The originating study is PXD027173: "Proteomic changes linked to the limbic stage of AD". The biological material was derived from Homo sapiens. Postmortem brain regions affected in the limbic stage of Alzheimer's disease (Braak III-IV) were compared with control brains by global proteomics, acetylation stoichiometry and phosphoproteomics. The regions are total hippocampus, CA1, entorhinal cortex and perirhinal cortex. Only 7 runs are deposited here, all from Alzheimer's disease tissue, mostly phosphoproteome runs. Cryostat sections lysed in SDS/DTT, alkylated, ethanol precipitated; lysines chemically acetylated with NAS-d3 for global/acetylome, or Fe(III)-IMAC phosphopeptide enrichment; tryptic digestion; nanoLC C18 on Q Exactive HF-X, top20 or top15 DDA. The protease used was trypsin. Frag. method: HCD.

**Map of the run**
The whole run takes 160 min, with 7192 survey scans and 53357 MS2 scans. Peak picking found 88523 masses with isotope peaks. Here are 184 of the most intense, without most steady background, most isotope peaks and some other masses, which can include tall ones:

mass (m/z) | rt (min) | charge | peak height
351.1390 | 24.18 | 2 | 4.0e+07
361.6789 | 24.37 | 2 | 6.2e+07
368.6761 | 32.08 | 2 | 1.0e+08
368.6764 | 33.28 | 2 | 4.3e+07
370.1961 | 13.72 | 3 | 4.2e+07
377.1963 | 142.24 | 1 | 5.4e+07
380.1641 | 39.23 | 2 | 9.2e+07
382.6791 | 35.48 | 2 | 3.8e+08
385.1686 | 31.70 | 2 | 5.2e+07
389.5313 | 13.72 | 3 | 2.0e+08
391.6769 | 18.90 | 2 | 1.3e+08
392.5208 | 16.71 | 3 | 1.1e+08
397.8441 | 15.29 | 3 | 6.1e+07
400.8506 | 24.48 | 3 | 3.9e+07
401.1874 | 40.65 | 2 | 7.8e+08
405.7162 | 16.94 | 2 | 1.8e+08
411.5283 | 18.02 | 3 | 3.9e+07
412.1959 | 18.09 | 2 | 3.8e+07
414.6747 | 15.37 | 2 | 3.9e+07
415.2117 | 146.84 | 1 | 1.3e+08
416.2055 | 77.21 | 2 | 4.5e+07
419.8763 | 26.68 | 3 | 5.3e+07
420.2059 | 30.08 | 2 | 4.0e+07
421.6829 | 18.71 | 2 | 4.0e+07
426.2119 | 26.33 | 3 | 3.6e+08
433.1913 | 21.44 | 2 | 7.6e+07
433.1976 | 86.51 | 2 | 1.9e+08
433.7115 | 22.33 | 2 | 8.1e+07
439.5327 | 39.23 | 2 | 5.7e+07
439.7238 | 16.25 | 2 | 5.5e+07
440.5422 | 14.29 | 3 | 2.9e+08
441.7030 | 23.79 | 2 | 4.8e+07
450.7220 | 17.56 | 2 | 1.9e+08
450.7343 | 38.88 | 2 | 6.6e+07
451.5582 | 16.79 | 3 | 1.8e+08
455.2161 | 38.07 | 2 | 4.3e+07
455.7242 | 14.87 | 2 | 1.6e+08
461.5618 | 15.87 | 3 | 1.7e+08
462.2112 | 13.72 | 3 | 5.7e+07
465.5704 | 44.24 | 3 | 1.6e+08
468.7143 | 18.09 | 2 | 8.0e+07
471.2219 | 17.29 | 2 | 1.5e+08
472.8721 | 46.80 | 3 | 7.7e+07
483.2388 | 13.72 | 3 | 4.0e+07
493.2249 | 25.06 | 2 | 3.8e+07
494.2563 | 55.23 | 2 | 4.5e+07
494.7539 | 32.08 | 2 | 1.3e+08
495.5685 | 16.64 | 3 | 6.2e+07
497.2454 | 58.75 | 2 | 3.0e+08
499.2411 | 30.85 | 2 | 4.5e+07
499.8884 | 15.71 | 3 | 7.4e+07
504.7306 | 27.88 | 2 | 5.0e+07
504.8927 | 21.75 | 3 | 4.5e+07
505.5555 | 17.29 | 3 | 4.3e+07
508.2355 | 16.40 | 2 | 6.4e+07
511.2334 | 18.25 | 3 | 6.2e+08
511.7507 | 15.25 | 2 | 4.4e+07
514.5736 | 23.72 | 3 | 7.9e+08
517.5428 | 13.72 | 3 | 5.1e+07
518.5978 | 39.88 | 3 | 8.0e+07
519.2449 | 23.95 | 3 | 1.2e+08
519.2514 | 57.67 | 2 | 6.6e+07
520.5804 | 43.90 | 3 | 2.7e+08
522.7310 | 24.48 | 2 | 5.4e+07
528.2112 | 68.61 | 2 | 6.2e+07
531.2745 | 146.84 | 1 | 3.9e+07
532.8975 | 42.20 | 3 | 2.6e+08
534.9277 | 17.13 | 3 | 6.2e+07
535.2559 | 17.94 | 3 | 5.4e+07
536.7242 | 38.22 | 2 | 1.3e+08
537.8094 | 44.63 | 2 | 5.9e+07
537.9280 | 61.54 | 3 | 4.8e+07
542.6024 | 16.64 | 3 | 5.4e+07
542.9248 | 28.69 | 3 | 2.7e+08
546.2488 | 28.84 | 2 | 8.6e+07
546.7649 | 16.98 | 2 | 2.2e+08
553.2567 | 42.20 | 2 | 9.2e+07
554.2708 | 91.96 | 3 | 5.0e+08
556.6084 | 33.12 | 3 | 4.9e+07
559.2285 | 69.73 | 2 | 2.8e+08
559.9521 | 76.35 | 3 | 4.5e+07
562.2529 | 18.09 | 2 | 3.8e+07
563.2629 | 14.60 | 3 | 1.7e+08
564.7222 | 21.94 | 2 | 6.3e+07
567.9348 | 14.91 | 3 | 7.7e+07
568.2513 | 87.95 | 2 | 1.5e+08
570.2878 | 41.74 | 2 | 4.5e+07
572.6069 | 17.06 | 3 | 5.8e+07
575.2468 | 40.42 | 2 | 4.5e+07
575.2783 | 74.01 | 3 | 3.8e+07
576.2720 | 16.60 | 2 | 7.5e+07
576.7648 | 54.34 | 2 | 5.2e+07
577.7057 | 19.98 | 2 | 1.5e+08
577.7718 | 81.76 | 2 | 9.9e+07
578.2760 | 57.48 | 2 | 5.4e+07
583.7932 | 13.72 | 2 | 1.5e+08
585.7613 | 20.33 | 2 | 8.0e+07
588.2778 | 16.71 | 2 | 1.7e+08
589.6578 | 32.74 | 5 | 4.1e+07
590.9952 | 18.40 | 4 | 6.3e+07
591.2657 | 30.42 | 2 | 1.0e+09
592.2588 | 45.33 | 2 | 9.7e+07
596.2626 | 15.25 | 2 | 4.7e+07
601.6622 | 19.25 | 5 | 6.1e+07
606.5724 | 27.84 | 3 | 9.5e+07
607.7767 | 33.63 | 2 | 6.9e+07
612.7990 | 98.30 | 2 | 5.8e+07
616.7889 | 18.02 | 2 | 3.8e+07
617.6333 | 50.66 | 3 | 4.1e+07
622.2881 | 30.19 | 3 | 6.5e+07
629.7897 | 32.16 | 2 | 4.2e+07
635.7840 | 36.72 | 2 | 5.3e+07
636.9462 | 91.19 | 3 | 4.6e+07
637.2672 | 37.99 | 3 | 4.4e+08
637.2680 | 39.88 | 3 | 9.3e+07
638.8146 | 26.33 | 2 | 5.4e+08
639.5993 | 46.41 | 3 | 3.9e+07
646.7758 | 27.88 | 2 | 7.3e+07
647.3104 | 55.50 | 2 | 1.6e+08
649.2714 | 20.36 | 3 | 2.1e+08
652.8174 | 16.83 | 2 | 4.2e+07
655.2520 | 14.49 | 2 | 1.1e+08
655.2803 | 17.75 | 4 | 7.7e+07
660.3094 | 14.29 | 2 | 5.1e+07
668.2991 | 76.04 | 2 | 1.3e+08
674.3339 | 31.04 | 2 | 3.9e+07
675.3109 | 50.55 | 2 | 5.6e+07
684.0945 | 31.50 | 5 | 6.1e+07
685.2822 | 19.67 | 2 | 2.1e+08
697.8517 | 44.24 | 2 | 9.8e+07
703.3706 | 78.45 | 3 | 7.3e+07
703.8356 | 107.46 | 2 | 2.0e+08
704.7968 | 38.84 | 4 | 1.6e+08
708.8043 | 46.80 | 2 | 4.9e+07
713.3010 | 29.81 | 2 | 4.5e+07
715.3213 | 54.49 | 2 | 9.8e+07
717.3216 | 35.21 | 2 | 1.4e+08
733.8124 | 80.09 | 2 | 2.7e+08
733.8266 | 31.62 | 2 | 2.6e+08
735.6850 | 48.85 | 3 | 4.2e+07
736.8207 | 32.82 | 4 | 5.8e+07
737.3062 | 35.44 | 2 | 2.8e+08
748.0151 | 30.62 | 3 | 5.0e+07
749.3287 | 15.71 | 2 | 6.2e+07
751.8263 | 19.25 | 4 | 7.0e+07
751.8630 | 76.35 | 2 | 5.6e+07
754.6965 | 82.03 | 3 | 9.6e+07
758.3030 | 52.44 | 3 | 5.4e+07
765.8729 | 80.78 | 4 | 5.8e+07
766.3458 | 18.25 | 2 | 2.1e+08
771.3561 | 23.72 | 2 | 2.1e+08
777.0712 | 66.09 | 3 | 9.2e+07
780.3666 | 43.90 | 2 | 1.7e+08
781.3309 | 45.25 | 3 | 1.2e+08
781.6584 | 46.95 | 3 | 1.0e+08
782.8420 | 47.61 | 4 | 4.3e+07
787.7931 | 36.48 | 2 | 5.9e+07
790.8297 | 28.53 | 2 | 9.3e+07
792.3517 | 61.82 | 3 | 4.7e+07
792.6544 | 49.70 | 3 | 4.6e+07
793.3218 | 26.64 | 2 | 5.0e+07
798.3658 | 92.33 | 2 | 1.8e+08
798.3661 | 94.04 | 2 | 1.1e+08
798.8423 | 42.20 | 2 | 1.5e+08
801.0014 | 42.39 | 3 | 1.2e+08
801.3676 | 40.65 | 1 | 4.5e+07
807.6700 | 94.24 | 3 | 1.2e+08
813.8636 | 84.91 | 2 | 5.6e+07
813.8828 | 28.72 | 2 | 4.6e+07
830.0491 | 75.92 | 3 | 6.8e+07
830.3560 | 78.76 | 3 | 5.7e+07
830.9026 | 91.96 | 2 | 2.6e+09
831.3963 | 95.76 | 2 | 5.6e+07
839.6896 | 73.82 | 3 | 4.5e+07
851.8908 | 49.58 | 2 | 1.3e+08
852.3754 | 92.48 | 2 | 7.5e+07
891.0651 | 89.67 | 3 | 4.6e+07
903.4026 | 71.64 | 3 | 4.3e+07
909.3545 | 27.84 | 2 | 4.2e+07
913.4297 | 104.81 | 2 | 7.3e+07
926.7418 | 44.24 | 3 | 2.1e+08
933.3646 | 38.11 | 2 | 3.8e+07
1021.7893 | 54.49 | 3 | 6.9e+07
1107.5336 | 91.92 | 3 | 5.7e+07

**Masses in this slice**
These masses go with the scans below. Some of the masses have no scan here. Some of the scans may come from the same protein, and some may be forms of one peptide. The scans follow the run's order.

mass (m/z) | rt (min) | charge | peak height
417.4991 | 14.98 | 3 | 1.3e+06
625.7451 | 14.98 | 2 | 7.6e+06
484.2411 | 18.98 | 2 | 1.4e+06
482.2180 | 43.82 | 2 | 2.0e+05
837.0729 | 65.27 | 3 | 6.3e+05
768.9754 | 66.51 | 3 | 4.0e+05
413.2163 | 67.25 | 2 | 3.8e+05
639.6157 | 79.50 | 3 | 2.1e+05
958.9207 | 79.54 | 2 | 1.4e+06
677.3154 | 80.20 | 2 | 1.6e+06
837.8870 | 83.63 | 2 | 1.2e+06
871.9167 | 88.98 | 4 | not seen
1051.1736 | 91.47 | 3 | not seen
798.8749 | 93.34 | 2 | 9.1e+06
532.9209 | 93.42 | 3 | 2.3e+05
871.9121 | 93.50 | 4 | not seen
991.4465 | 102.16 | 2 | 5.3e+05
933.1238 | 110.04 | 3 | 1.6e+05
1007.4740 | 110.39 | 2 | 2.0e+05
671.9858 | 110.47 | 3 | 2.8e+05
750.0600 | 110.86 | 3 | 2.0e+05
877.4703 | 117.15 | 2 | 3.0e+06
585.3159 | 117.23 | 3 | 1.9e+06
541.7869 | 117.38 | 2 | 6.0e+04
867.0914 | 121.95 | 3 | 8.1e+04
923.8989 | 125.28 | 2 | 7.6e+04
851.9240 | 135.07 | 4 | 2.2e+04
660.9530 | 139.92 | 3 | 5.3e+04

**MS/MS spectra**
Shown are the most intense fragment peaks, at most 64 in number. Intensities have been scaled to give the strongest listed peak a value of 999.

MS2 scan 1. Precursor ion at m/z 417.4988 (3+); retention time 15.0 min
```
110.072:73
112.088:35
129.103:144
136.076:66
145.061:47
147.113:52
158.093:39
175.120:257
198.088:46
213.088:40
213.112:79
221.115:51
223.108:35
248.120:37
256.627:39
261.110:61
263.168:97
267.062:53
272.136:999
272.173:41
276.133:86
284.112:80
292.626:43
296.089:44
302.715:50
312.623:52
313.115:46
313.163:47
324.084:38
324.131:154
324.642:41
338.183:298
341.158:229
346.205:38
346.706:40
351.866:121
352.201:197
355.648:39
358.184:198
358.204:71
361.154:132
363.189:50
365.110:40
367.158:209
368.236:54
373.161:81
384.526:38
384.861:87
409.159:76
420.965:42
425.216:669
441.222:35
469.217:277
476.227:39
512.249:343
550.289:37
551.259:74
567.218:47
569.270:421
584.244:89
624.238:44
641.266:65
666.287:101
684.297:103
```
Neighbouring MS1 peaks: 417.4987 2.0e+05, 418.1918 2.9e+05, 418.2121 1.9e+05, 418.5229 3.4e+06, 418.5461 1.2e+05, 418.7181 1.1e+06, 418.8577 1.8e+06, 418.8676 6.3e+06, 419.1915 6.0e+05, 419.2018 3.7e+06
Plausible peptides:
1. RDS[+79.9663]QDGSSYR (very high)
Protein: LIM and SH3 domain protein 1 (LASP1, Q14847)
Explained peaks: 112.088 is immonium R-NH3; 136.076 is immonium Y; 145.061 is int GS; 158.093 is y1-NH3; 175.120 is y1; 213.112 is y3++; 256.627 is y4++; 272.136 is b2; 276.133 is y5-H2O++; 292.626 is b5-H3PO4++; 338.183 is y2; 341.158 is b3-H3PO4; 425.216 is y3; 469.217 is b4-H3PO4; 512.249 is y4; 551.259 is y5-H2O; 569.270 is y5; 584.244 is b5-H3PO4; 641.266 is b6-H3PO4; 666.287 is y6-H2O; 684.297 is y6

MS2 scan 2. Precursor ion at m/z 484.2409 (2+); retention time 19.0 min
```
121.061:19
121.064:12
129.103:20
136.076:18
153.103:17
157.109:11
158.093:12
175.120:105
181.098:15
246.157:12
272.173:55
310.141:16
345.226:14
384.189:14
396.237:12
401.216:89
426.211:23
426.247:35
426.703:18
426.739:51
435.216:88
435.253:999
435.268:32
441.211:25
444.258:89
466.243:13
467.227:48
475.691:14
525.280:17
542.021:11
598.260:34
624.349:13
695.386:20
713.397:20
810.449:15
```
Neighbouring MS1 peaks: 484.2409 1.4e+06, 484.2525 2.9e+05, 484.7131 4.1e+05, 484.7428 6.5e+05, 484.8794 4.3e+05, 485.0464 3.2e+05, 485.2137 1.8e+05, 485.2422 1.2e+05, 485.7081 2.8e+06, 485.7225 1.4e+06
Plausible peptides:
1. RAVS[+79.9663]EVAR (high)
Explained peaks: 157.109 is y1-H2O; 158.093 is y1-NH3; 175.120 is y1; 246.157 is y2; 345.226 is y3; 396.237 is b4-H3PO4; 435.253 is precursor-H3PO4++; 525.280 is b5-H3PO4; 624.349 is b6-H3PO4; 695.386 is b7-H3PO4; 713.397 is y7-H3PO4

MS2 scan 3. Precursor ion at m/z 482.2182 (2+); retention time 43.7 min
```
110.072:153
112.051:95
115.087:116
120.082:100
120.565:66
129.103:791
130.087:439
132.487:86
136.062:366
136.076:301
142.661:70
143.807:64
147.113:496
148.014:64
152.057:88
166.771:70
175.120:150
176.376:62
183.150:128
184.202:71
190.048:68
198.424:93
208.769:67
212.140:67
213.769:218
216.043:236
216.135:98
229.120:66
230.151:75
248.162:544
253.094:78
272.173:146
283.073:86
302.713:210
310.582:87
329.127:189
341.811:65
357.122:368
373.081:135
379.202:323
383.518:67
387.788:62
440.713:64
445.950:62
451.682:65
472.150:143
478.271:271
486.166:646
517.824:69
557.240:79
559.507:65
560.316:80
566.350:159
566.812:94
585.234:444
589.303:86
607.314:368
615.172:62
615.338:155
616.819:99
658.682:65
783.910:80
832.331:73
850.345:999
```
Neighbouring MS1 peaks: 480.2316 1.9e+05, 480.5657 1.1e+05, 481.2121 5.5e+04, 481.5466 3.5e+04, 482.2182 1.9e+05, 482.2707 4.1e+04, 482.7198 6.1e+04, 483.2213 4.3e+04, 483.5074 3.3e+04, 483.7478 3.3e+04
Plausible peptides:
1. LY[+79.9663]EVMTK (very high)
Protein: Amphiphysin (AMPH, P49418)
Explained peaks: 129.103 is y1-H2O; 130.087 is y1-NH3; 136.076 is immonium Y; 147.113 is y1; 216.043 is immonium Y(ph); 229.120 is int EV; 230.151 is y2-H2O; 248.162 is y2; 329.127 is a2; 357.122 is b2; 373.081 is int Y[+79.9663]E; 379.202 is y3; 472.150 is int Y[+79.9663]EV; 478.271 is y4; 486.166 is b3; 557.240 is a4; 585.234 is b4; 589.303 is y5-H2O; 607.314 is y5; 832.331 is y6-H2O; 850.345 is y6

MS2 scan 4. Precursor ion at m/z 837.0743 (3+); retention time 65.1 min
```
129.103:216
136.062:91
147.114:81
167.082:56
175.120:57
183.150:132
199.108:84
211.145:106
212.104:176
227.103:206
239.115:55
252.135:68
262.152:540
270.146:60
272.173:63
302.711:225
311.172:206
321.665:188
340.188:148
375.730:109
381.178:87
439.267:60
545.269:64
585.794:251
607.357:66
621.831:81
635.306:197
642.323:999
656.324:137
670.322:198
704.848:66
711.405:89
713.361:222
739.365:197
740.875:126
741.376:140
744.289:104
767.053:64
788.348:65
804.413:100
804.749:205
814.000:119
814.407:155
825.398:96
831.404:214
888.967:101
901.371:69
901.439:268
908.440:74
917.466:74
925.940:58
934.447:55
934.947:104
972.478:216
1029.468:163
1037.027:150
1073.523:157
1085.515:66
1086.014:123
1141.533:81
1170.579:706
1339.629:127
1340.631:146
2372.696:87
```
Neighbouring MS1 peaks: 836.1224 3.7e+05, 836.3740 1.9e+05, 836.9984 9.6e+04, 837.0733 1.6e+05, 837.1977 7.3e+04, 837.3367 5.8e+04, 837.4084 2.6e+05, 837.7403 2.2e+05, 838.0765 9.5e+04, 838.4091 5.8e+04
Plausible peptides:
1. IPEPES[+79.9663]PAKPNVPTASTAPPADSR (very high)
Protein: Protein phosphatase 1 regulatory subunit 12C (PPP1R12C, Q9BZL4)
Explained peaks: 175.120 is y1; 183.150 is a2; 199.108 is int PT; 211.145 is b2; 212.104 is int PN; 227.103 is int PE; 252.135 is int PTA-H2O; 262.152 is y2; 270.146 is int PTA; 311.172 is int PNV; 321.665 is y6++; 340.188 is b3; 381.178 is int PPAD; 439.267 is int KPNV; 545.269 is y5; 585.794 is y12++; 607.357 is int PAKPNV; 635.306 is b6-H3PO4; 642.323 is y6; 670.322 is b12++; 713.361 is y7; 740.875 is y15++; 741.376 is y15++ isotope; 804.413 is precursor-H3PO4+++; 804.749 is precursor-H3PO4+++ isotope; 814.407 is y8; 831.404 is precursor-NH3+++; 888.967 is y18++; 901.371 is b8; 901.439 is y9; 925.940 is b18-NH3++; 934.447 is b18++; 934.947 is b18++ isotope; 972.478 is y10; 1029.468 is b9; 1073.523 is y11; 1085.515 is y21++; 1086.014 is y21++ isotope; 1141.533 is y22-NH3++; 1170.579 is y12; 1339.629 is b12; 1340.631 is b12 isotope

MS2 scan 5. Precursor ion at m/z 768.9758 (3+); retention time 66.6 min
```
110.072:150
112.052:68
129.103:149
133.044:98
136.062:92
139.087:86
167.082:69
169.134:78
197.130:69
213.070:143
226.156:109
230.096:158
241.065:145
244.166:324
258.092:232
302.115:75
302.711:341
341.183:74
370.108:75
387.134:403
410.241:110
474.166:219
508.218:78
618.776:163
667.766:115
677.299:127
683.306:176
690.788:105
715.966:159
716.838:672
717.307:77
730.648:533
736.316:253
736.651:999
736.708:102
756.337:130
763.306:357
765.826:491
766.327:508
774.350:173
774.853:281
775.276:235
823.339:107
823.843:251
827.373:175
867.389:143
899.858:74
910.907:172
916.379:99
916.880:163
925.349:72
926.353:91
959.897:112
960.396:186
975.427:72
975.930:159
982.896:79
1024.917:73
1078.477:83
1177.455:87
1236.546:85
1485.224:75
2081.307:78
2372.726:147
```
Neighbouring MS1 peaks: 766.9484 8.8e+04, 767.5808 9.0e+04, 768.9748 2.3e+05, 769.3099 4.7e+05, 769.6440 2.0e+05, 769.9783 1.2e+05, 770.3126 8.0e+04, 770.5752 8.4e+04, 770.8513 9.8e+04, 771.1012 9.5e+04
Plausible peptides:
1. C[+57.0215]PESWDPVSAGGHAEGC[+57.0215]PS[+79.9663]PK (very high)
Protein: Serine/threonine-protein kinase LMTK1 (AATK, Q6ZMQ8)
Explained peaks: 110.072 is immonium H; 129.103 is y1-H2O; 133.044 is a1; 169.134 is int PV-CO; 197.130 is int PV; 226.156 is y2-H2O; 230.096 is a2; 244.166 is y2; 258.092 is b2; 302.115 is int WD; 387.134 is b3; 410.241 is y4-H3PO4; 474.166 is b4; 508.218 is y4; 618.776 is y13-H3PO4++; 667.766 is y13++; 690.788 is b13++; 716.838 is y15-H3PO4++; 717.307 is y14++; 736.316 is precursor-H3PO4+++; 756.337 is y7-H3PO4; 763.306 is precursor-NH3+++; 765.826 is y15++; 766.327 is y15++ isotope; 774.350 is y16-H3PO4++; 774.853 is y16-H3PO4++ isotope; 775.276 is b6; 823.339 is y16++; 827.373 is y8-H3PO4; 867.389 is y17-H3PO4++; 910.907 is y18-H3PO4++; 916.379 is y17++; 916.880 is y17++ isotope; 925.349 is y8; 959.897 is y18++; 960.396 is y18++ isotope; 975.427 is y19-H3PO4++; 975.930 is y19-H3PO4++ isotope; 1078.477 is y11-H3PO4; 1236.546 is y13-H3PO4

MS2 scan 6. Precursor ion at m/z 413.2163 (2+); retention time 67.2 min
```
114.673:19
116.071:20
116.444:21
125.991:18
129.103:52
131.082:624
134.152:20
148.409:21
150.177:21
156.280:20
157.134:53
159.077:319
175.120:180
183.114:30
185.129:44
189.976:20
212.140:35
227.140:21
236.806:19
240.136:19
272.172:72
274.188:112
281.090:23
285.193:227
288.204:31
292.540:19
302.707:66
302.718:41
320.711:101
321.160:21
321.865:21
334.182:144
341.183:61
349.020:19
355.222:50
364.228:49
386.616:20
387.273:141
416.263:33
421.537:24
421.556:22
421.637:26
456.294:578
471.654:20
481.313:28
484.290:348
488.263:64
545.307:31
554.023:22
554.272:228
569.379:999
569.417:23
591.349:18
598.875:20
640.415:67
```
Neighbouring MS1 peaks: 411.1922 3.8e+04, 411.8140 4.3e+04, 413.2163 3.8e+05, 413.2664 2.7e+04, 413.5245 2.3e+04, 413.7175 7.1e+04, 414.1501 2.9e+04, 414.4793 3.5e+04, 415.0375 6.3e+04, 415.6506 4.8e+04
Plausible peptides:
1. SALS[+79.9663]IVR (high)
Protein: Dual specificity protein phosphatase 3 (DUSP3, P51452)
Explained peaks: 131.082 is a2; 157.134 is int AL-CO; 159.077 is b2; 175.120 is y1; 185.129 is int AL; 274.188 is y2; 281.090 is int LS[+79.9663]; 285.193 is y5-H3PO4++; 320.711 is y6-H3PO4++; 334.182 is y5++; 341.183 is b4-H3PO4; 364.228 is precursor-H3PO4++; 387.273 is y3; 456.294 is y4-H3PO4; 554.272 is y4; 569.379 is y5-H3PO4; 640.415 is y6-H3PO4

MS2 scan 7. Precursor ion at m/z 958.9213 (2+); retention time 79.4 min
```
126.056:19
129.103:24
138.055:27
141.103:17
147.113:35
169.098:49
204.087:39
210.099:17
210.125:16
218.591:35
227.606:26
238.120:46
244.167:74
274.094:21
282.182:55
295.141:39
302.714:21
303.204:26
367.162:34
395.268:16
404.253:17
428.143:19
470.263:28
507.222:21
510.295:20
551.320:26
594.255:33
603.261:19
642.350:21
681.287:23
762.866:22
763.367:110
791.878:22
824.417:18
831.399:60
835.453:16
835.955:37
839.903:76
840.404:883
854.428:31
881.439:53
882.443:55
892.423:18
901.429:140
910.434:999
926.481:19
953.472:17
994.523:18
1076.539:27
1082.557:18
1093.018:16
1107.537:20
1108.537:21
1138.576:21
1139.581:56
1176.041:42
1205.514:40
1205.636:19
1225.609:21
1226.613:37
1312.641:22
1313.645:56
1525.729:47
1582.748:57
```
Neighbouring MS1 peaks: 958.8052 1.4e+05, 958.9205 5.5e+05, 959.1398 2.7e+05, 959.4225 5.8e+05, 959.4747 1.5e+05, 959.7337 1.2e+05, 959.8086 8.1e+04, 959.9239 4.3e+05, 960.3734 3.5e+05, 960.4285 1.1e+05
Plausible peptides:
1. GT[+79.9663]PGPDSSGSLGSGEFTGVK (high)
Protein: Epidermal growth factor receptor substrate 15-like 1 (EPS15L1, Q9UBC2)
Explained peaks: 129.103 is y1-H2O; 147.113 is y1; 238.120 is b3-H3PO4; 295.141 is b4-H3PO4; 303.204 is y3; 404.253 is y4; 507.222 is b6-H3PO4; 551.320 is y5; 594.255 is b7-H3PO4; 681.287 is b8-H3PO4; 762.866 is y16++; 824.417 is y8; 839.903 is y18++; 881.439 is y9; 882.443 is y9 isotope; 994.523 is y10; 1138.576 is y12; 1225.609 is y13; 1312.641 is y14

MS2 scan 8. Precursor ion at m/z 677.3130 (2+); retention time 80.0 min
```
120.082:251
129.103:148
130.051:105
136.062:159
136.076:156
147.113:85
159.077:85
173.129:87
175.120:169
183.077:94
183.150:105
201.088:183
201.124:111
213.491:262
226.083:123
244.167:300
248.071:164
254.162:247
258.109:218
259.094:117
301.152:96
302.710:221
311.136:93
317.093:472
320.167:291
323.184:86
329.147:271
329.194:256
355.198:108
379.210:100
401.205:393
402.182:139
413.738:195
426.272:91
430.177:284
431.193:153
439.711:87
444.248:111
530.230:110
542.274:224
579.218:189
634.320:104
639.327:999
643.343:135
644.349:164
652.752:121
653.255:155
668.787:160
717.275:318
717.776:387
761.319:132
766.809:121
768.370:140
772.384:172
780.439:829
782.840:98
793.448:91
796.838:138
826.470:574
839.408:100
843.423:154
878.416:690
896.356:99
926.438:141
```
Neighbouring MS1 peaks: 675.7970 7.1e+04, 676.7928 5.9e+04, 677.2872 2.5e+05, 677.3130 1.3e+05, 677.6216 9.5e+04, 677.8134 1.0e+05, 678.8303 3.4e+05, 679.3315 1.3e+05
Plausible peptides:
1. GAEAFPATLS[+79.9663]PGR (moderate)
2. GAEAFPAT[+79.9663]LSPGR (very low)
The doubt is over which residue is modified.
Protein: Serine/threonine-protein kinase LMTK1 (AATK, Q6ZMQ8)
Explained peaks, taking the likeliest candidate: 120.082 is immonium F; 175.120 is y1; 258.109 is b3; 301.152 is a4; 311.136 is b4-H2O; 329.147 is b4; 329.194 is y3; 439.711 is y8++; 780.439 is y8-H3PO4; 878.416 is y8

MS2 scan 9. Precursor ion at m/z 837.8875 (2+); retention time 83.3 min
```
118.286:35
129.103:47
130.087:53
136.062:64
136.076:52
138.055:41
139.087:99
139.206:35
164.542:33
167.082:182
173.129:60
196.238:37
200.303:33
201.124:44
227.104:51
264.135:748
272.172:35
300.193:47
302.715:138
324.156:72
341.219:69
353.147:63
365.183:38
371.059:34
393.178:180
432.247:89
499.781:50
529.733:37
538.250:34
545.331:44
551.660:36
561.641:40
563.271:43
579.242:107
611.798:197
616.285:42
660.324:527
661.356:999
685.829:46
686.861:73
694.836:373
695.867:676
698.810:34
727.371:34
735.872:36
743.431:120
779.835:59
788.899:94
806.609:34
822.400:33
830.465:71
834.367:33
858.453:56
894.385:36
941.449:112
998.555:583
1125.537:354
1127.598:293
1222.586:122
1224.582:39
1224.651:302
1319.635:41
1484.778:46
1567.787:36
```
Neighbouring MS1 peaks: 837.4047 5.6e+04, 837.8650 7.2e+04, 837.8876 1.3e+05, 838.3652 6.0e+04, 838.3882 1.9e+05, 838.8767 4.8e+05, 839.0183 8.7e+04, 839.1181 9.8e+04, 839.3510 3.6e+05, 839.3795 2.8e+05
Plausible peptides:
1. DAS[+79.9663]PPEPASPTIGLDK (very high)
Protein: Sterile alpha motif domain-containing protein 14 (SAMD14, Q8IZD0)
Explained peaks: 129.103 is y1-H2O; 130.087 is y1-NH3; 227.104 is int PE; 324.156 is int PPE; 353.147 is b4-H3PO4; 432.247 is y4; 499.781 is y10++; 545.331 is y5; 579.242 is b6-H3PO4; 661.356 is y13++; 695.867 is y14-H3PO4++; 743.431 is y7; 788.899 is precursor-H3PO4++; 830.465 is y8; 834.367 is b9-H3PO4; 998.555 is y10; 1127.598 is y11; 1224.651 is y12

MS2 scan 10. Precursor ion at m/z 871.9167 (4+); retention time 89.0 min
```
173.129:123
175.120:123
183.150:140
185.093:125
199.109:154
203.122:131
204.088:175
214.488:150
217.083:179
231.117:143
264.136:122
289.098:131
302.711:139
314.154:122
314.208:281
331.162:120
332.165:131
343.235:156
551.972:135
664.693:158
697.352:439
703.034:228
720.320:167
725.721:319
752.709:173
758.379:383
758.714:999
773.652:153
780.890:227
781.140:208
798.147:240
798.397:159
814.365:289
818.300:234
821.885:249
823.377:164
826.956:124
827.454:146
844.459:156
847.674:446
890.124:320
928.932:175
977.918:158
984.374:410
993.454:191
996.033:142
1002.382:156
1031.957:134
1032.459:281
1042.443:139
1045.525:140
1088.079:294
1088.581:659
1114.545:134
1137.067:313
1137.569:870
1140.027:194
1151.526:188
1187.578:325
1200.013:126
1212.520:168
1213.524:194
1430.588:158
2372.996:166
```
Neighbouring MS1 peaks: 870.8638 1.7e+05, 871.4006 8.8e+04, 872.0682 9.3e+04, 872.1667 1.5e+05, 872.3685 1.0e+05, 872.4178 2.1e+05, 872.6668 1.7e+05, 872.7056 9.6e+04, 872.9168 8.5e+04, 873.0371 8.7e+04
Plausible peptides:
1. TPS[+79.9663]PPEEPSPLPSPTAS[+79.9663]PNHTLAPASPAPARPR (low)
2. TPS[+79.9663]PPEEPSPLPSPT[+79.9663]ASPNHTLAPASPAPARPR (very low)
The doubt is over which residue is modified.
Protein: Amphiphysin (AMPH, P49418), if the peptide is right
Explained peaks, taking the likeliest candidate: 175.120 is y1; 199.109 is b2; 720.320 is b7-H3PO4; 758.379 is y22+++; 758.714 is y22+++ isotope; 818.300 is b7; 826.956 is y16++; 827.454 is y16++ isotope; 984.374 is b9-H2O; 996.033 is y20-H3PO4++; 1002.382 is b9; 1088.079 is y22-H3PO4++; 1088.581 is y22-H3PO4++ isotope; 1114.545 is b11-H3PO4; 1137.067 is y22++; 1212.520 is b11; 1213.524 is b11 isotope

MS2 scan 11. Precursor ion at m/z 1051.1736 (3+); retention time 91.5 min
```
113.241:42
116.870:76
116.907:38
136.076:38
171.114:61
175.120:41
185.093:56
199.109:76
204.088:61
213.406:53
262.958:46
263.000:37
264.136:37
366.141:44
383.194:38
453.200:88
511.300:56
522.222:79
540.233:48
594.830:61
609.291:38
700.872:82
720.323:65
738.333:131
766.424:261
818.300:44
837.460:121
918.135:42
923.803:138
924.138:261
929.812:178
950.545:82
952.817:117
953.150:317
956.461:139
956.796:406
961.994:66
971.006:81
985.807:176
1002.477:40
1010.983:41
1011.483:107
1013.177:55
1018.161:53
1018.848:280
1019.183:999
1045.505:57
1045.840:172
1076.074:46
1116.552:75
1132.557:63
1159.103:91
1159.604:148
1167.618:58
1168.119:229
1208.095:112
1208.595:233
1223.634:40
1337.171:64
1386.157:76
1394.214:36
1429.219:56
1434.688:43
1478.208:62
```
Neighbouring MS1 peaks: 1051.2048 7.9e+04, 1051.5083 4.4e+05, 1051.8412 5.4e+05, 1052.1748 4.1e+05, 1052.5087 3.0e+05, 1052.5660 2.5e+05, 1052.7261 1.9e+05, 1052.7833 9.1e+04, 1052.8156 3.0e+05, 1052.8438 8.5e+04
Plausible peptides:
1. TPSPPEEPSPLPSPTAS[+79.9663]PNHTLAPASPAPAR (low)
2. TPSPPEEPSPLPS[+79.9663]PTASPNHTLAPASPAPAR (very low)
The doubt is over which residue is modified.
Protein: Amphiphysin (AMPH, P49418), if the peptide is right
Explained peaks, taking the likeliest candidate: 171.114 is a2; 175.120 is y1; 199.109 is b2; 383.194 is b4; 511.300 is y5; 594.830 is y12++; 609.291 is b6; 720.323 is b7-H2O; 738.333 is b7; 766.424 is y8; 837.460 is y9; 950.545 is y10; 1045.505 is precursor-NH3+++; 1045.840 is precursor-NH3+++ isotope; 1132.557 is b11

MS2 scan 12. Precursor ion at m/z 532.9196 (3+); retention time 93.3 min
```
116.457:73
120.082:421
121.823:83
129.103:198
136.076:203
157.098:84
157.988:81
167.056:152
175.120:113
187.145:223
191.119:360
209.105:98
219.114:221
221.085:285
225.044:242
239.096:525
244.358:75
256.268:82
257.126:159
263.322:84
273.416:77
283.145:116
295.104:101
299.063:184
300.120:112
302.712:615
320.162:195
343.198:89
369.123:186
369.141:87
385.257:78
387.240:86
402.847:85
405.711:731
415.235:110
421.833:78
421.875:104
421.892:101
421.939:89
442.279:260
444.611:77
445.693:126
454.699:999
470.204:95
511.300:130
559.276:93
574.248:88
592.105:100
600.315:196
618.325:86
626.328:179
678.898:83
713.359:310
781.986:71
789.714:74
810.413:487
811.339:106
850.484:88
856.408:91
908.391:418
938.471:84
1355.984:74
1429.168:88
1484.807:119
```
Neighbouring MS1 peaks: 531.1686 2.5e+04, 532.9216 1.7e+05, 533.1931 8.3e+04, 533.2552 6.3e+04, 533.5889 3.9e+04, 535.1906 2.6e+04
Plausible peptides:
1. AFTIQGAPSDS[+79.9663]GPLR (very high)
Protein: Amphiphysin (AMPH, P49418)
Explained peaks: 120.082 is immonium F; 175.120 is y1; 191.119 is a2; 219.114 is b2; 257.126 is int QGA; 300.120 is int PSD; 320.162 is b3; 343.198 is int TIQ; 385.257 is y3; 405.711 is y8-H3PO4++; 415.235 is b4-H2O; 442.279 is y4; 445.693 is y8-H2O++; 454.699 is y8++; 511.300 is y5-H3PO4; 574.248 is y11-NH3++; 600.315 is b6-H2O; 618.325 is b6; 626.328 is y6-H3PO4; 713.359 is y7-H3PO4; 810.413 is y8-H3PO4; 811.339 is y7; 908.391 is y8; 938.471 is y10-H3PO4

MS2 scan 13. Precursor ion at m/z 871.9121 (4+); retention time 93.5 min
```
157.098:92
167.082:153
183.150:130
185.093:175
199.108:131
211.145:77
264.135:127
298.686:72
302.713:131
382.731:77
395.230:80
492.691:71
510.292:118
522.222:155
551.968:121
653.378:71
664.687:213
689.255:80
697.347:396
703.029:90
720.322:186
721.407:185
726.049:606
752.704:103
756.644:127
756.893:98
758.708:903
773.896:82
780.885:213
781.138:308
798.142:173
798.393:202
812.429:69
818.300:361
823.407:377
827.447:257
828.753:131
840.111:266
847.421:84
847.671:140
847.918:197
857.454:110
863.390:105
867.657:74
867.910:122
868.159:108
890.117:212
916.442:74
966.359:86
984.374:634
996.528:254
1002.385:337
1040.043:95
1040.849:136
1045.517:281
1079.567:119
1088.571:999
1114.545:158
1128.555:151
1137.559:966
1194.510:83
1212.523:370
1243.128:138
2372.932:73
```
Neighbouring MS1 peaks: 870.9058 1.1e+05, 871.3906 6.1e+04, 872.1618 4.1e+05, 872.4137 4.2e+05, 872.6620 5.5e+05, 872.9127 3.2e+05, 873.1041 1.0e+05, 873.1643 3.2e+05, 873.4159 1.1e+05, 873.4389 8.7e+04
Plausible peptides:
1. TPS[+79.9663]PPEEPSPLPSPTAS[+79.9663]PNHTLAPASPAPARPR (low)
2. TPS[+79.9663]PPEEPSPLPS[+79.9663]PTASPNHTLAPASPAPARPR (very low)
3. TPS[+79.9663]PPEEPS[+79.9663]PLPSPTASPNHTLAPASPAPARPR (very low)
4. TPS[+79.9663]PPEEPSPLPSPT[+79.9663]ASPNHTLAPASPAPARPR (very low)
The doubt is over which residue is modified.
Protein: Amphiphysin (AMPH, P49418)
Explained peaks, taking the likeliest candidate: 199.108 is b2; 298.686 is y5++; 382.731 is y7++; 395.230 is int PSPL; 510.292 is y10++; 689.255 is b6; 720.322 is b7-H3PO4; 721.407 is y14++; 818.300 is b7; 847.421 is precursor-H3PO4++++; 847.671 is precursor-H3PO4++++ isotope; 847.918 is precursor-H3PO4++++ 2nd isotope; 867.657 is precursor-NH3++++; 867.910 is precursor-NH3++++ isotope; 868.159 is precursor-NH3++++ 2nd isotope; 984.374 is b9-H2O; 1002.385 is b9; 1114.545 is b11-H3PO4; 1194.510 is b11-H2O; 1212.523 is b11

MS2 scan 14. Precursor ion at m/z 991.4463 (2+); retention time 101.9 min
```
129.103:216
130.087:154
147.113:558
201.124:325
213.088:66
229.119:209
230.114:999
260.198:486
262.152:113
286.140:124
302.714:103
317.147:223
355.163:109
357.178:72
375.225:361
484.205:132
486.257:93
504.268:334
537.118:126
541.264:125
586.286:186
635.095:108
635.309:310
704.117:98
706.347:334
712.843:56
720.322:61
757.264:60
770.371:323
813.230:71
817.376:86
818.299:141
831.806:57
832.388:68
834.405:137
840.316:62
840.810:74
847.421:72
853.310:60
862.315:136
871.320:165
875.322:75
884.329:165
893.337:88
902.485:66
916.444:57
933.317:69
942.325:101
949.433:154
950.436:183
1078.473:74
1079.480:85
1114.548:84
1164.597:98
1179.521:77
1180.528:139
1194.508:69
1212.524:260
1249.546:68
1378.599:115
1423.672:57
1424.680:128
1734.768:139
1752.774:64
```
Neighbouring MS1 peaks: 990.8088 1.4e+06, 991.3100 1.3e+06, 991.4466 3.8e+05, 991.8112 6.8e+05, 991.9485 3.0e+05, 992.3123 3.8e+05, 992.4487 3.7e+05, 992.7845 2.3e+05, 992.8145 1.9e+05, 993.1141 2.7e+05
Plausible peptides:
1. T[+79.9663]PSPPEEPSPLPSPTASPN (low)
2. TPS[+79.9663]PPEEPSPLPSPTASPN (very low)
3. TPSPPEEPS[+79.9663]PLPSPTASPN (very low)
The doubt is over which residue is modified.
Protein: Amphiphysin (AMPH, P49418)
Explained peaks, taking the likeliest candidate: 213.088 is y2-NH3; 230.114 is y2; 286.140 is int SPT; 317.147 is y3; 357.178 is int SPTA; 541.264 is int PSPTAS; 586.286 is y6; 720.322 is b7-H3PO4; 770.371 is y8; 817.376 is b8-H3PO4; 818.299 is b7; 1114.548 is b11-H3PO4; 1164.597 is y12; 1194.508 is b11-H2O; 1212.524 is b11; 1378.599 is b13-H2O; 1734.768 is b17-H2O; 1752.774 is b17

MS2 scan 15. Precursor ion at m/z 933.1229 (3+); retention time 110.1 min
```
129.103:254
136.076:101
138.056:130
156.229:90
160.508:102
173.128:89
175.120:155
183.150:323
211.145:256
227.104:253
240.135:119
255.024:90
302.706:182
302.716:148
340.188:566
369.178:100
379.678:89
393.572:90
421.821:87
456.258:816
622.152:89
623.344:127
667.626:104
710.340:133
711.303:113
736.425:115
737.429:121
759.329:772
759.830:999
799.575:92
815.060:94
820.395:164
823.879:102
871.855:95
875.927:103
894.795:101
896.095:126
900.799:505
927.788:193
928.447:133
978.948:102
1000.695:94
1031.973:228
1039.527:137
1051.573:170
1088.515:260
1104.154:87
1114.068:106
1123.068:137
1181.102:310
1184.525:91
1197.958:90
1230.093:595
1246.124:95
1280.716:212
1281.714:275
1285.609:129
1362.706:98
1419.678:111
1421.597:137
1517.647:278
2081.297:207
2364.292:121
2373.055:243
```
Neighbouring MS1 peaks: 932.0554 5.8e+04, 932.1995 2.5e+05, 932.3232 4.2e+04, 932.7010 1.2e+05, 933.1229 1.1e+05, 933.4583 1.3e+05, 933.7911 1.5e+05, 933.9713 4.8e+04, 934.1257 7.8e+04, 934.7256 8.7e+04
Plausible peptides:
1. LPEPSVLSEVTKPPPC[+57.0215]LENSS[+79.9663]PPSR (moderate)
2. LPEPSVLSEVTKPPPC[+57.0215]LENS[+79.9663]SPPSR (very low)
The doubt is over which residue is modified.
Protein: Protein phosphatase 1 regulatory subunit 12C (PPP1R12C, Q9BZL4)
Explained peaks, taking the likeliest candidate: 175.120 is y1; 183.150 is a2; 211.145 is b2; 340.188 is b3; 456.258 is y4; 623.344 is b6; 710.340 is y13-H3PO4++; 736.425 is b7; 759.329 is y13++; 759.830 is y13++ isotope; 978.948 is y17-H2O++; 1051.573 is b10; 1280.716 is b12; 1281.714 is b12 isotope; 1285.609 is y23-NH3++; 1419.678 is y13-H3PO4; 1517.647 is y13

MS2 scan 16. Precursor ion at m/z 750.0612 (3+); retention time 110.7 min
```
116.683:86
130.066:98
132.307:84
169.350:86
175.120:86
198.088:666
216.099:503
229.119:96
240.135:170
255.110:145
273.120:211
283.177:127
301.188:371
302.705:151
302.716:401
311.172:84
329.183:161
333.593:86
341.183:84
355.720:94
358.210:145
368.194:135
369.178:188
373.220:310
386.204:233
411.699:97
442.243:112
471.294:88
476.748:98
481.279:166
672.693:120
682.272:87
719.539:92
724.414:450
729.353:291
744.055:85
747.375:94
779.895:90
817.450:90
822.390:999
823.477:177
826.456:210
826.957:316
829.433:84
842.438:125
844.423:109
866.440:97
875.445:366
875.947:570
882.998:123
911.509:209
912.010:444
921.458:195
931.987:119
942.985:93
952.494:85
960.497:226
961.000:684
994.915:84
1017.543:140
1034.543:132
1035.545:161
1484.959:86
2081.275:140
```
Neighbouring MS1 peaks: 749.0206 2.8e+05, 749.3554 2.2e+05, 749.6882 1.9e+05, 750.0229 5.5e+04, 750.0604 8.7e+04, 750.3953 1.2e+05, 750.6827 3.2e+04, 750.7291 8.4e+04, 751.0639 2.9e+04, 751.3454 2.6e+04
Plausible peptides:
1. GSAIGIGTVEESLIVPGKS[+79.9663]PTR (high)
Protein: Isoform 2 of Rap1 GTPase-activating protein 1 (RAP1GAP, P47736-2)
Explained peaks: 175.120 is y1; 198.088 is b3-H2O; 216.099 is b3; 229.119 is int VE; 283.177 is int PGK; 301.188 is a4; 311.172 is b4-H2O; 329.183 is b4; 358.210 is a5; 368.194 is b5-H2O; 373.220 is y3; 386.204 is b5; 411.699 is y7++; 442.243 is y4-H3PO4; 481.279 is b6-H2O; 724.414 is y7-H3PO4; 744.055 is precursor-H2O+++; 822.390 is y7; 823.477 is y8-H3PO4; 826.456 is y16-H3PO4++; 826.957 is y16-H3PO4++ isotope; 866.440 is y16-H2O++; 875.445 is y16++; 875.947 is y16++ isotope; 882.998 is y17-H3PO4++; 911.509 is y18-H3PO4++; 912.010 is y18-H3PO4++ isotope; 921.458 is y8; 931.987 is y17++; 960.497 is y18++; 1034.543 is y9; 1035.545 is y9 isotope

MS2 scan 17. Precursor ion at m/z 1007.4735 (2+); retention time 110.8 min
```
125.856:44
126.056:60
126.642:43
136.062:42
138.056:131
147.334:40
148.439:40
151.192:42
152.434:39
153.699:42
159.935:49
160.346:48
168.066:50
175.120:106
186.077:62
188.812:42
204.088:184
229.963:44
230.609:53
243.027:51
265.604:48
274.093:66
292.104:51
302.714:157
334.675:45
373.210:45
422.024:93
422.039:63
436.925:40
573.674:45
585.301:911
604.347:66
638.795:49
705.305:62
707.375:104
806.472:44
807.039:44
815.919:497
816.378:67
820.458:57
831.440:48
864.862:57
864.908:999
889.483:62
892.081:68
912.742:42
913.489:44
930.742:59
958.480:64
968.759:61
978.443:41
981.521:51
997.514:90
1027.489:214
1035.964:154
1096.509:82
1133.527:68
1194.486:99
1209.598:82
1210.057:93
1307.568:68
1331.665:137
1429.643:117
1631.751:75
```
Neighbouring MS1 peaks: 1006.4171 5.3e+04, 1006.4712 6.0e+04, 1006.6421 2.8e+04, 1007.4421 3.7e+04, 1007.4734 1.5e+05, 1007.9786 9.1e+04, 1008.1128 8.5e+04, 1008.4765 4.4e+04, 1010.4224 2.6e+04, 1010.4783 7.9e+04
Plausible peptides:
1. GIDPPQVLS[+79.9663]PDMVPPSER (high)
Protein: Epidermal growth factor receptor substrate 15-like 1 (EPS15L1, Q9UBC2)
Explained peaks: 175.120 is y1; 585.301 is y5; 707.375 is b7; 815.919 is y15-H3PO4++; 816.378 is y14++; 820.458 is b8; 864.908 is y15++; 889.483 is b9-H3PO4; 958.480 is precursor-H3PO4++; 1027.489 is y9; 1096.509 is y10-H3PO4; 1194.486 is y10; 1209.598 is y11-H3PO4; 1307.568 is y11; 1331.665 is b13-H3PO4; 1429.643 is b13; 1631.751 is y14

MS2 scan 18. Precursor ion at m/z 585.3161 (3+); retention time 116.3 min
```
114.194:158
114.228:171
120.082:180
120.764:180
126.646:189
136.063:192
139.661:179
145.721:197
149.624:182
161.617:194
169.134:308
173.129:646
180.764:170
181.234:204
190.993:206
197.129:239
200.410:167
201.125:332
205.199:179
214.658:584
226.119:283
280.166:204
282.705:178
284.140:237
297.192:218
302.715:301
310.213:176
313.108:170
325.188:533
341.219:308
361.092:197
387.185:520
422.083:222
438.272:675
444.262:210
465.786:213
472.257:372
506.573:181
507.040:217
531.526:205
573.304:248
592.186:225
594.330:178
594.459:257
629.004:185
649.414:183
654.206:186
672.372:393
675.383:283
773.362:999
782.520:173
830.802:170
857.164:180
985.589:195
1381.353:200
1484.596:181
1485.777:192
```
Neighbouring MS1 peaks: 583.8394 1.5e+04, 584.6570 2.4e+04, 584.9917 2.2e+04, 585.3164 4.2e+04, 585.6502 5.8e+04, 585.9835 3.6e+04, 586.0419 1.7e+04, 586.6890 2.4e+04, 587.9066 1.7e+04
Plausible peptides:
1. TVFPGAVPVLPAS[+79.9663]PPPK (high)
Protein: Epidermal growth factor receptor substrate 15-like 1 (EPS15L1, Q9UBC2)
Explained peaks: 120.082 is immonium F; 173.129 is a2; 201.125 is b2; 226.119 is int PGA; 310.213 is int PVL; 325.188 is int PGAV; 341.219 is y3; 387.185 is y7++; 438.272 is y4; 573.304 is b6; 672.372 is b7; 675.383 is y7-H3PO4; 773.362 is y7

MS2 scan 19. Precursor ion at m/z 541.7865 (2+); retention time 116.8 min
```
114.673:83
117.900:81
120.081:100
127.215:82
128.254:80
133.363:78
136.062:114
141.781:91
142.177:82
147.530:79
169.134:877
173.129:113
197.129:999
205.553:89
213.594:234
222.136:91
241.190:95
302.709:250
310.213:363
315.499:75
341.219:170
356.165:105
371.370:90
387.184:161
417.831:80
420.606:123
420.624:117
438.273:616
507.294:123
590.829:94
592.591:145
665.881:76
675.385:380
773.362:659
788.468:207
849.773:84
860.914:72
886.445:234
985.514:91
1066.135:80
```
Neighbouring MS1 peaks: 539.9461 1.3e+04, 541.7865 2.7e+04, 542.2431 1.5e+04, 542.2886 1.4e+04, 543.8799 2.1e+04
Compared with scan 18, the neutral mass is about 671.37 Da lighter. Shared peaks include that scan's y3, y4, y7 and y7++.
Plausible peptides:
1. PVLPAS[+79.9663]PPPK (very high)
Protein: Epidermal growth factor receptor substrate 15-like 1 (EPS15L1, Q9UBC2)
Explained peaks: 169.134 is a2; 197.129 is b2; 310.213 is b3; 341.219 is y3; 387.184 is y7++; 438.273 is y4; 507.294 is y5-H3PO4; 675.385 is y7-H3PO4; 773.362 is y7; 788.468 is y8-H3PO4; 886.445 is y8; 985.514 is y9

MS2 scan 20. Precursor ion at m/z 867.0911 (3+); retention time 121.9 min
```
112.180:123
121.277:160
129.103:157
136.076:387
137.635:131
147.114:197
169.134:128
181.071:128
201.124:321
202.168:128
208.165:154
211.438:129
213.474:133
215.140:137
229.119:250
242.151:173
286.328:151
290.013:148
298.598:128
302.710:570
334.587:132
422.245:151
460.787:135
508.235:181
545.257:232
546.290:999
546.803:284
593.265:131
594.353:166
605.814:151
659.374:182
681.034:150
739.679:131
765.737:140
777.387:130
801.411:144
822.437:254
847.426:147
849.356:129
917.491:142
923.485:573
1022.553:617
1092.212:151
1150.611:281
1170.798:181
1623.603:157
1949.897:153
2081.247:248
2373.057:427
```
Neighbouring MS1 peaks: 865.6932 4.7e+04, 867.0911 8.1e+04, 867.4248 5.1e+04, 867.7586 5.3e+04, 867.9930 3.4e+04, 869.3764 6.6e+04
Plausible peptides:
1. DLTQSPEVS[+79.9663]PTTIQVTYLPSSQK (moderate)
2. DLTQSPEVSPT[+79.9663]TIQVTYLPSSQK (very low)
3. DLTQSPEVSPTT[+79.9663]IQVTYLPSSQK (very low)
4. DLTQS[+79.9663]PEVSPTTIQVTYLPSSQK (very low)
The doubt is over which residue is modified.
Protein: Protein C1orf43 (C1orf43, Q9BWL3)
Explained peaks, taking the likeliest candidate: 129.103 is y1-H2O; 136.076 is immonium Y; 147.114 is y1; 201.124 is a2; 215.140 is int LT; 229.119 is b2; 242.151 is int IQ; 545.257 is b5; 546.290 is y5; 659.374 is y6; 822.437 is y7; 923.485 is y8; 1022.553 is y9; 1150.611 is y10

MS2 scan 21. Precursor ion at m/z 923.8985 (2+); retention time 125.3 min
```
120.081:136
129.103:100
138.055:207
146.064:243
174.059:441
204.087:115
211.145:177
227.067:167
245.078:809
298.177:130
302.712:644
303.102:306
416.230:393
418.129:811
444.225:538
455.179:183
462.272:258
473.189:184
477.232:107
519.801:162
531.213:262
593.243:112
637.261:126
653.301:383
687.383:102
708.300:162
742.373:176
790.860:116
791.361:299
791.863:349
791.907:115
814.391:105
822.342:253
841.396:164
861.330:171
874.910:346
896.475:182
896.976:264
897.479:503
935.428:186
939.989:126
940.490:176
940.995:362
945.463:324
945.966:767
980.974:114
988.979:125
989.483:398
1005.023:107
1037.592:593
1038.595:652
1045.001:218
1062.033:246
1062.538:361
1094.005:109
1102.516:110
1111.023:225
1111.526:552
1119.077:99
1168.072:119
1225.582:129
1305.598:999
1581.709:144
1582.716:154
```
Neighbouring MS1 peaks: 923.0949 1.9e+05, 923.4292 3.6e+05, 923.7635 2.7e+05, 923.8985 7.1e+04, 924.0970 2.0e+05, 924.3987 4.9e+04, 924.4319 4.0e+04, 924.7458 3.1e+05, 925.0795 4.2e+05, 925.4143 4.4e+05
Plausible peptides:
1. GFGS[+79.9663]LPC[+57.0215]ILNAC[+57.0215]SGDAK (high)
Protein: Protein spire homolog 2 (SPIRE2, Q8WWL2)
Explained peaks: 120.081 is immonium F; 129.103 is y1-H2O; 444.225 is b5-H3PO4; 477.232 is y5; 637.261 is y6; 653.301 is y12++; 708.300 is y7; 814.391 is b8-H3PO4; 822.342 is y8; 874.910 is precursor-H3PO4++; 935.428 is y9; 1305.598 is y12

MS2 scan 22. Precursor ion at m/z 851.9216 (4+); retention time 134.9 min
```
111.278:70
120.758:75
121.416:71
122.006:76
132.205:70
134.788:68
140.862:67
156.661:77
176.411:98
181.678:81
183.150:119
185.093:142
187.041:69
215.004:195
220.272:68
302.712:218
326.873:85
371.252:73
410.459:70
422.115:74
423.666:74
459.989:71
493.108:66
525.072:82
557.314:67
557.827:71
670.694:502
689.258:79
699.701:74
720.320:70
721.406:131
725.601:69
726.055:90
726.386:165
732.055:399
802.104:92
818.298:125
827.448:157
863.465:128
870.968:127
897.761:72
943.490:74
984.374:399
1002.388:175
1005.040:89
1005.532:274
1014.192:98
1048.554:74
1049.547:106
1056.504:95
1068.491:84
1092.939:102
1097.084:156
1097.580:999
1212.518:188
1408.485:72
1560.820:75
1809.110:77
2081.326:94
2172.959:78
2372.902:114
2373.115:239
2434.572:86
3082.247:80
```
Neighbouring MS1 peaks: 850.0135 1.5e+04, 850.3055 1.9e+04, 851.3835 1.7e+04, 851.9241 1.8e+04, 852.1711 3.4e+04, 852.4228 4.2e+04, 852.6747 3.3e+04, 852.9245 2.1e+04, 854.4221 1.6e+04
Plausible peptides:
1. TPS[+79.9663]PPEEPSPLPSPTASPNHTLAPASPAPARPR (very low)
2. T[+79.9663]PSPPEEPSPLPSPTASPNHTLAPASPAPARPR (very low)
The doubt is over which residue is modified.
Protein: Amphiphysin (AMPH, P49418), if the peptide is right
Explained peaks, taking the likeliest candidate: 689.258 is b6; 720.320 is b7-H3PO4; 721.406 is y14++; 818.298 is b7; 984.374 is b9-H2O; 1002.388 is b9; 1005.040 is y20++; 1048.554 is y21++; 1097.084 is y22++; 1212.518 is b11

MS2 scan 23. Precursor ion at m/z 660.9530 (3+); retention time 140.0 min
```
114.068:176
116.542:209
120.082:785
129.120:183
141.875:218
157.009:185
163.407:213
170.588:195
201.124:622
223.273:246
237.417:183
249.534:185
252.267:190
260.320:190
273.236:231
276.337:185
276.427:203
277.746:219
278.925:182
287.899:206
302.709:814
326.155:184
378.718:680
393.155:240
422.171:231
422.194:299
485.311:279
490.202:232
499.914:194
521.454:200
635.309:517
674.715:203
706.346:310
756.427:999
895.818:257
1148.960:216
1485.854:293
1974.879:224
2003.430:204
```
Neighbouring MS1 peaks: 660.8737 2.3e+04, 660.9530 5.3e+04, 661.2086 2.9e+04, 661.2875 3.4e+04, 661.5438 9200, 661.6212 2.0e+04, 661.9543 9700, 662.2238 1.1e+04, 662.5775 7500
Plausible peptides: no peptide assigned

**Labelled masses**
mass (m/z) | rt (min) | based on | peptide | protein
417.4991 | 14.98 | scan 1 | RDS[+79.9663]QDGSSYR | LASP1
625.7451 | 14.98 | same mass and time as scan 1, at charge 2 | RDS[+79.9663]QDGSSYR | LASP1
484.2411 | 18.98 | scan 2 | RAVS[+79.9663]EVAR | -
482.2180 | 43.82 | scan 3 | LY[+79.9663]EVMTK | AMPH
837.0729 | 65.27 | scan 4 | IPEPES[+79.9663]PAKPNVPTASTAPPADSR | PPP1R12C
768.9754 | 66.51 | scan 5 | C[+57.0215]PESWDPVSAGGHAEGC[+57.0215]PS[+79.9663]PK | AATK
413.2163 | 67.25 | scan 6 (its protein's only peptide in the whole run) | SALS[+79.9663]IVR | DUSP3 (rests on one peptide)
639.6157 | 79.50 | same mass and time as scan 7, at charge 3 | GT[+79.9663]PGPDSSGSLGSGEFTGVK | EPS15L1
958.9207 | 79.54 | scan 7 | GT[+79.9663]PGPDSSGSLGSGEFTGVK | EPS15L1
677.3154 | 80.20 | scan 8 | GAEAFPATLS[+79.9663]PGR (site uncertain) | AATK
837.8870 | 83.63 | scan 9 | DAS[+79.9663]PPEPASPTIGLDK | SAMD14
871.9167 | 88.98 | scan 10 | TPS[+79.9663]PPEEPSPLPSPTAS[+79.9663]PNHTLAPASPAPARPR (only a guess) | AMPH, if the peptide is right
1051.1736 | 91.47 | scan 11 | TPSPPEEPSPLPSPTAS[+79.9663]PNHTLAPASPAPAR (uncertain) | AMPH, if the peptide is right
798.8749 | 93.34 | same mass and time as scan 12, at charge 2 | AFTIQGAPSDS[+79.9663]GPLR | AMPH
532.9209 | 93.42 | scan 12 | AFTIQGAPSDS[+79.9663]GPLR | AMPH
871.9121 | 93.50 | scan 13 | TPS[+79.9663]PPEEPSPLPSPTAS[+79.9663]PNHTLAPASPAPARPR (site uncertain) | AMPH
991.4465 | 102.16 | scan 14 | T[+79.9663]PSPPEEPSPLPSPTASPN (site uncertain) | AMPH
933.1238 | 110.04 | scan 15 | LPEPSVLSEVTKPPPC[+57.0215]LENSS[+79.9663]PPSR (site uncertain) | PPP1R12C
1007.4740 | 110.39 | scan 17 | GIDPPQVLS[+79.9663]PDMVPPSER | EPS15L1
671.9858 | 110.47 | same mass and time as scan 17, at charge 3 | GIDPPQVLS[+79.9663]PDMVPPSER | EPS15L1
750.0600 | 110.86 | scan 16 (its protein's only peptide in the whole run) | GSAIGIGTVEESLIVPGKS[+79.9663]PTR | RAP1GAP (rests on one peptide)
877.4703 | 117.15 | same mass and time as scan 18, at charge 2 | TVFPGAVPVLPAS[+79.9663]PPPK | EPS15L1
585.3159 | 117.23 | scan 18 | TVFPGAVPVLPAS[+79.9663]PPPK | EPS15L1
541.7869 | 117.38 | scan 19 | PVLPAS[+79.9663]PPPK | EPS15L1
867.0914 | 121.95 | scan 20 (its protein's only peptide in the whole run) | DLTQSPEVS[+79.9663]PTTIQVTYLPSSQK (site uncertain) | C1orf43 (rests on one peptide)
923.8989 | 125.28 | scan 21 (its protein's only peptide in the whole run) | GFGS[+79.9663]LPC[+57.0215]ILNAC[+57.0215]SGDAK | SPIRE2 (rests on one peptide)
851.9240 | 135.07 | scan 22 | TPS[+79.9663]PPEEPSPLPSPTASPNHTLAPASPAPARPR (only a guess) | AMPH, if the peptide is right
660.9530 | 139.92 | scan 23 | unknown | -

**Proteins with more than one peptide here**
- Scans 3, 12, 13 and 14: 4 peptides of Amphiphysin (AMPH, P49418). These scans cover residues 227-233, 242-256 and 260-292 of its 695 residues. Scans 10, 11 and 22 may belong here too.
- Scans 4 and 15: 2 peptides of Protein phosphatase 1 regulatory subunit 12C (PPP1R12C, Q9BZL4). These scans cover residues 479-527 of its 782 residues.
- Scans 5 and 8: 2 peptides of Serine/threonine-protein kinase LMTK1 (AATK, Q6ZMQ8). These scans cover residues 486-498 and 692-712 of its 1374 residues.
- Scans 7, 17, 18 and 19: 4 peptides of Epidermal growth factor receptor substrate 15-like 1 (EPS15L1, Q9UBC2). These scans cover residues 217-233 and 347-384 of its 864 residues.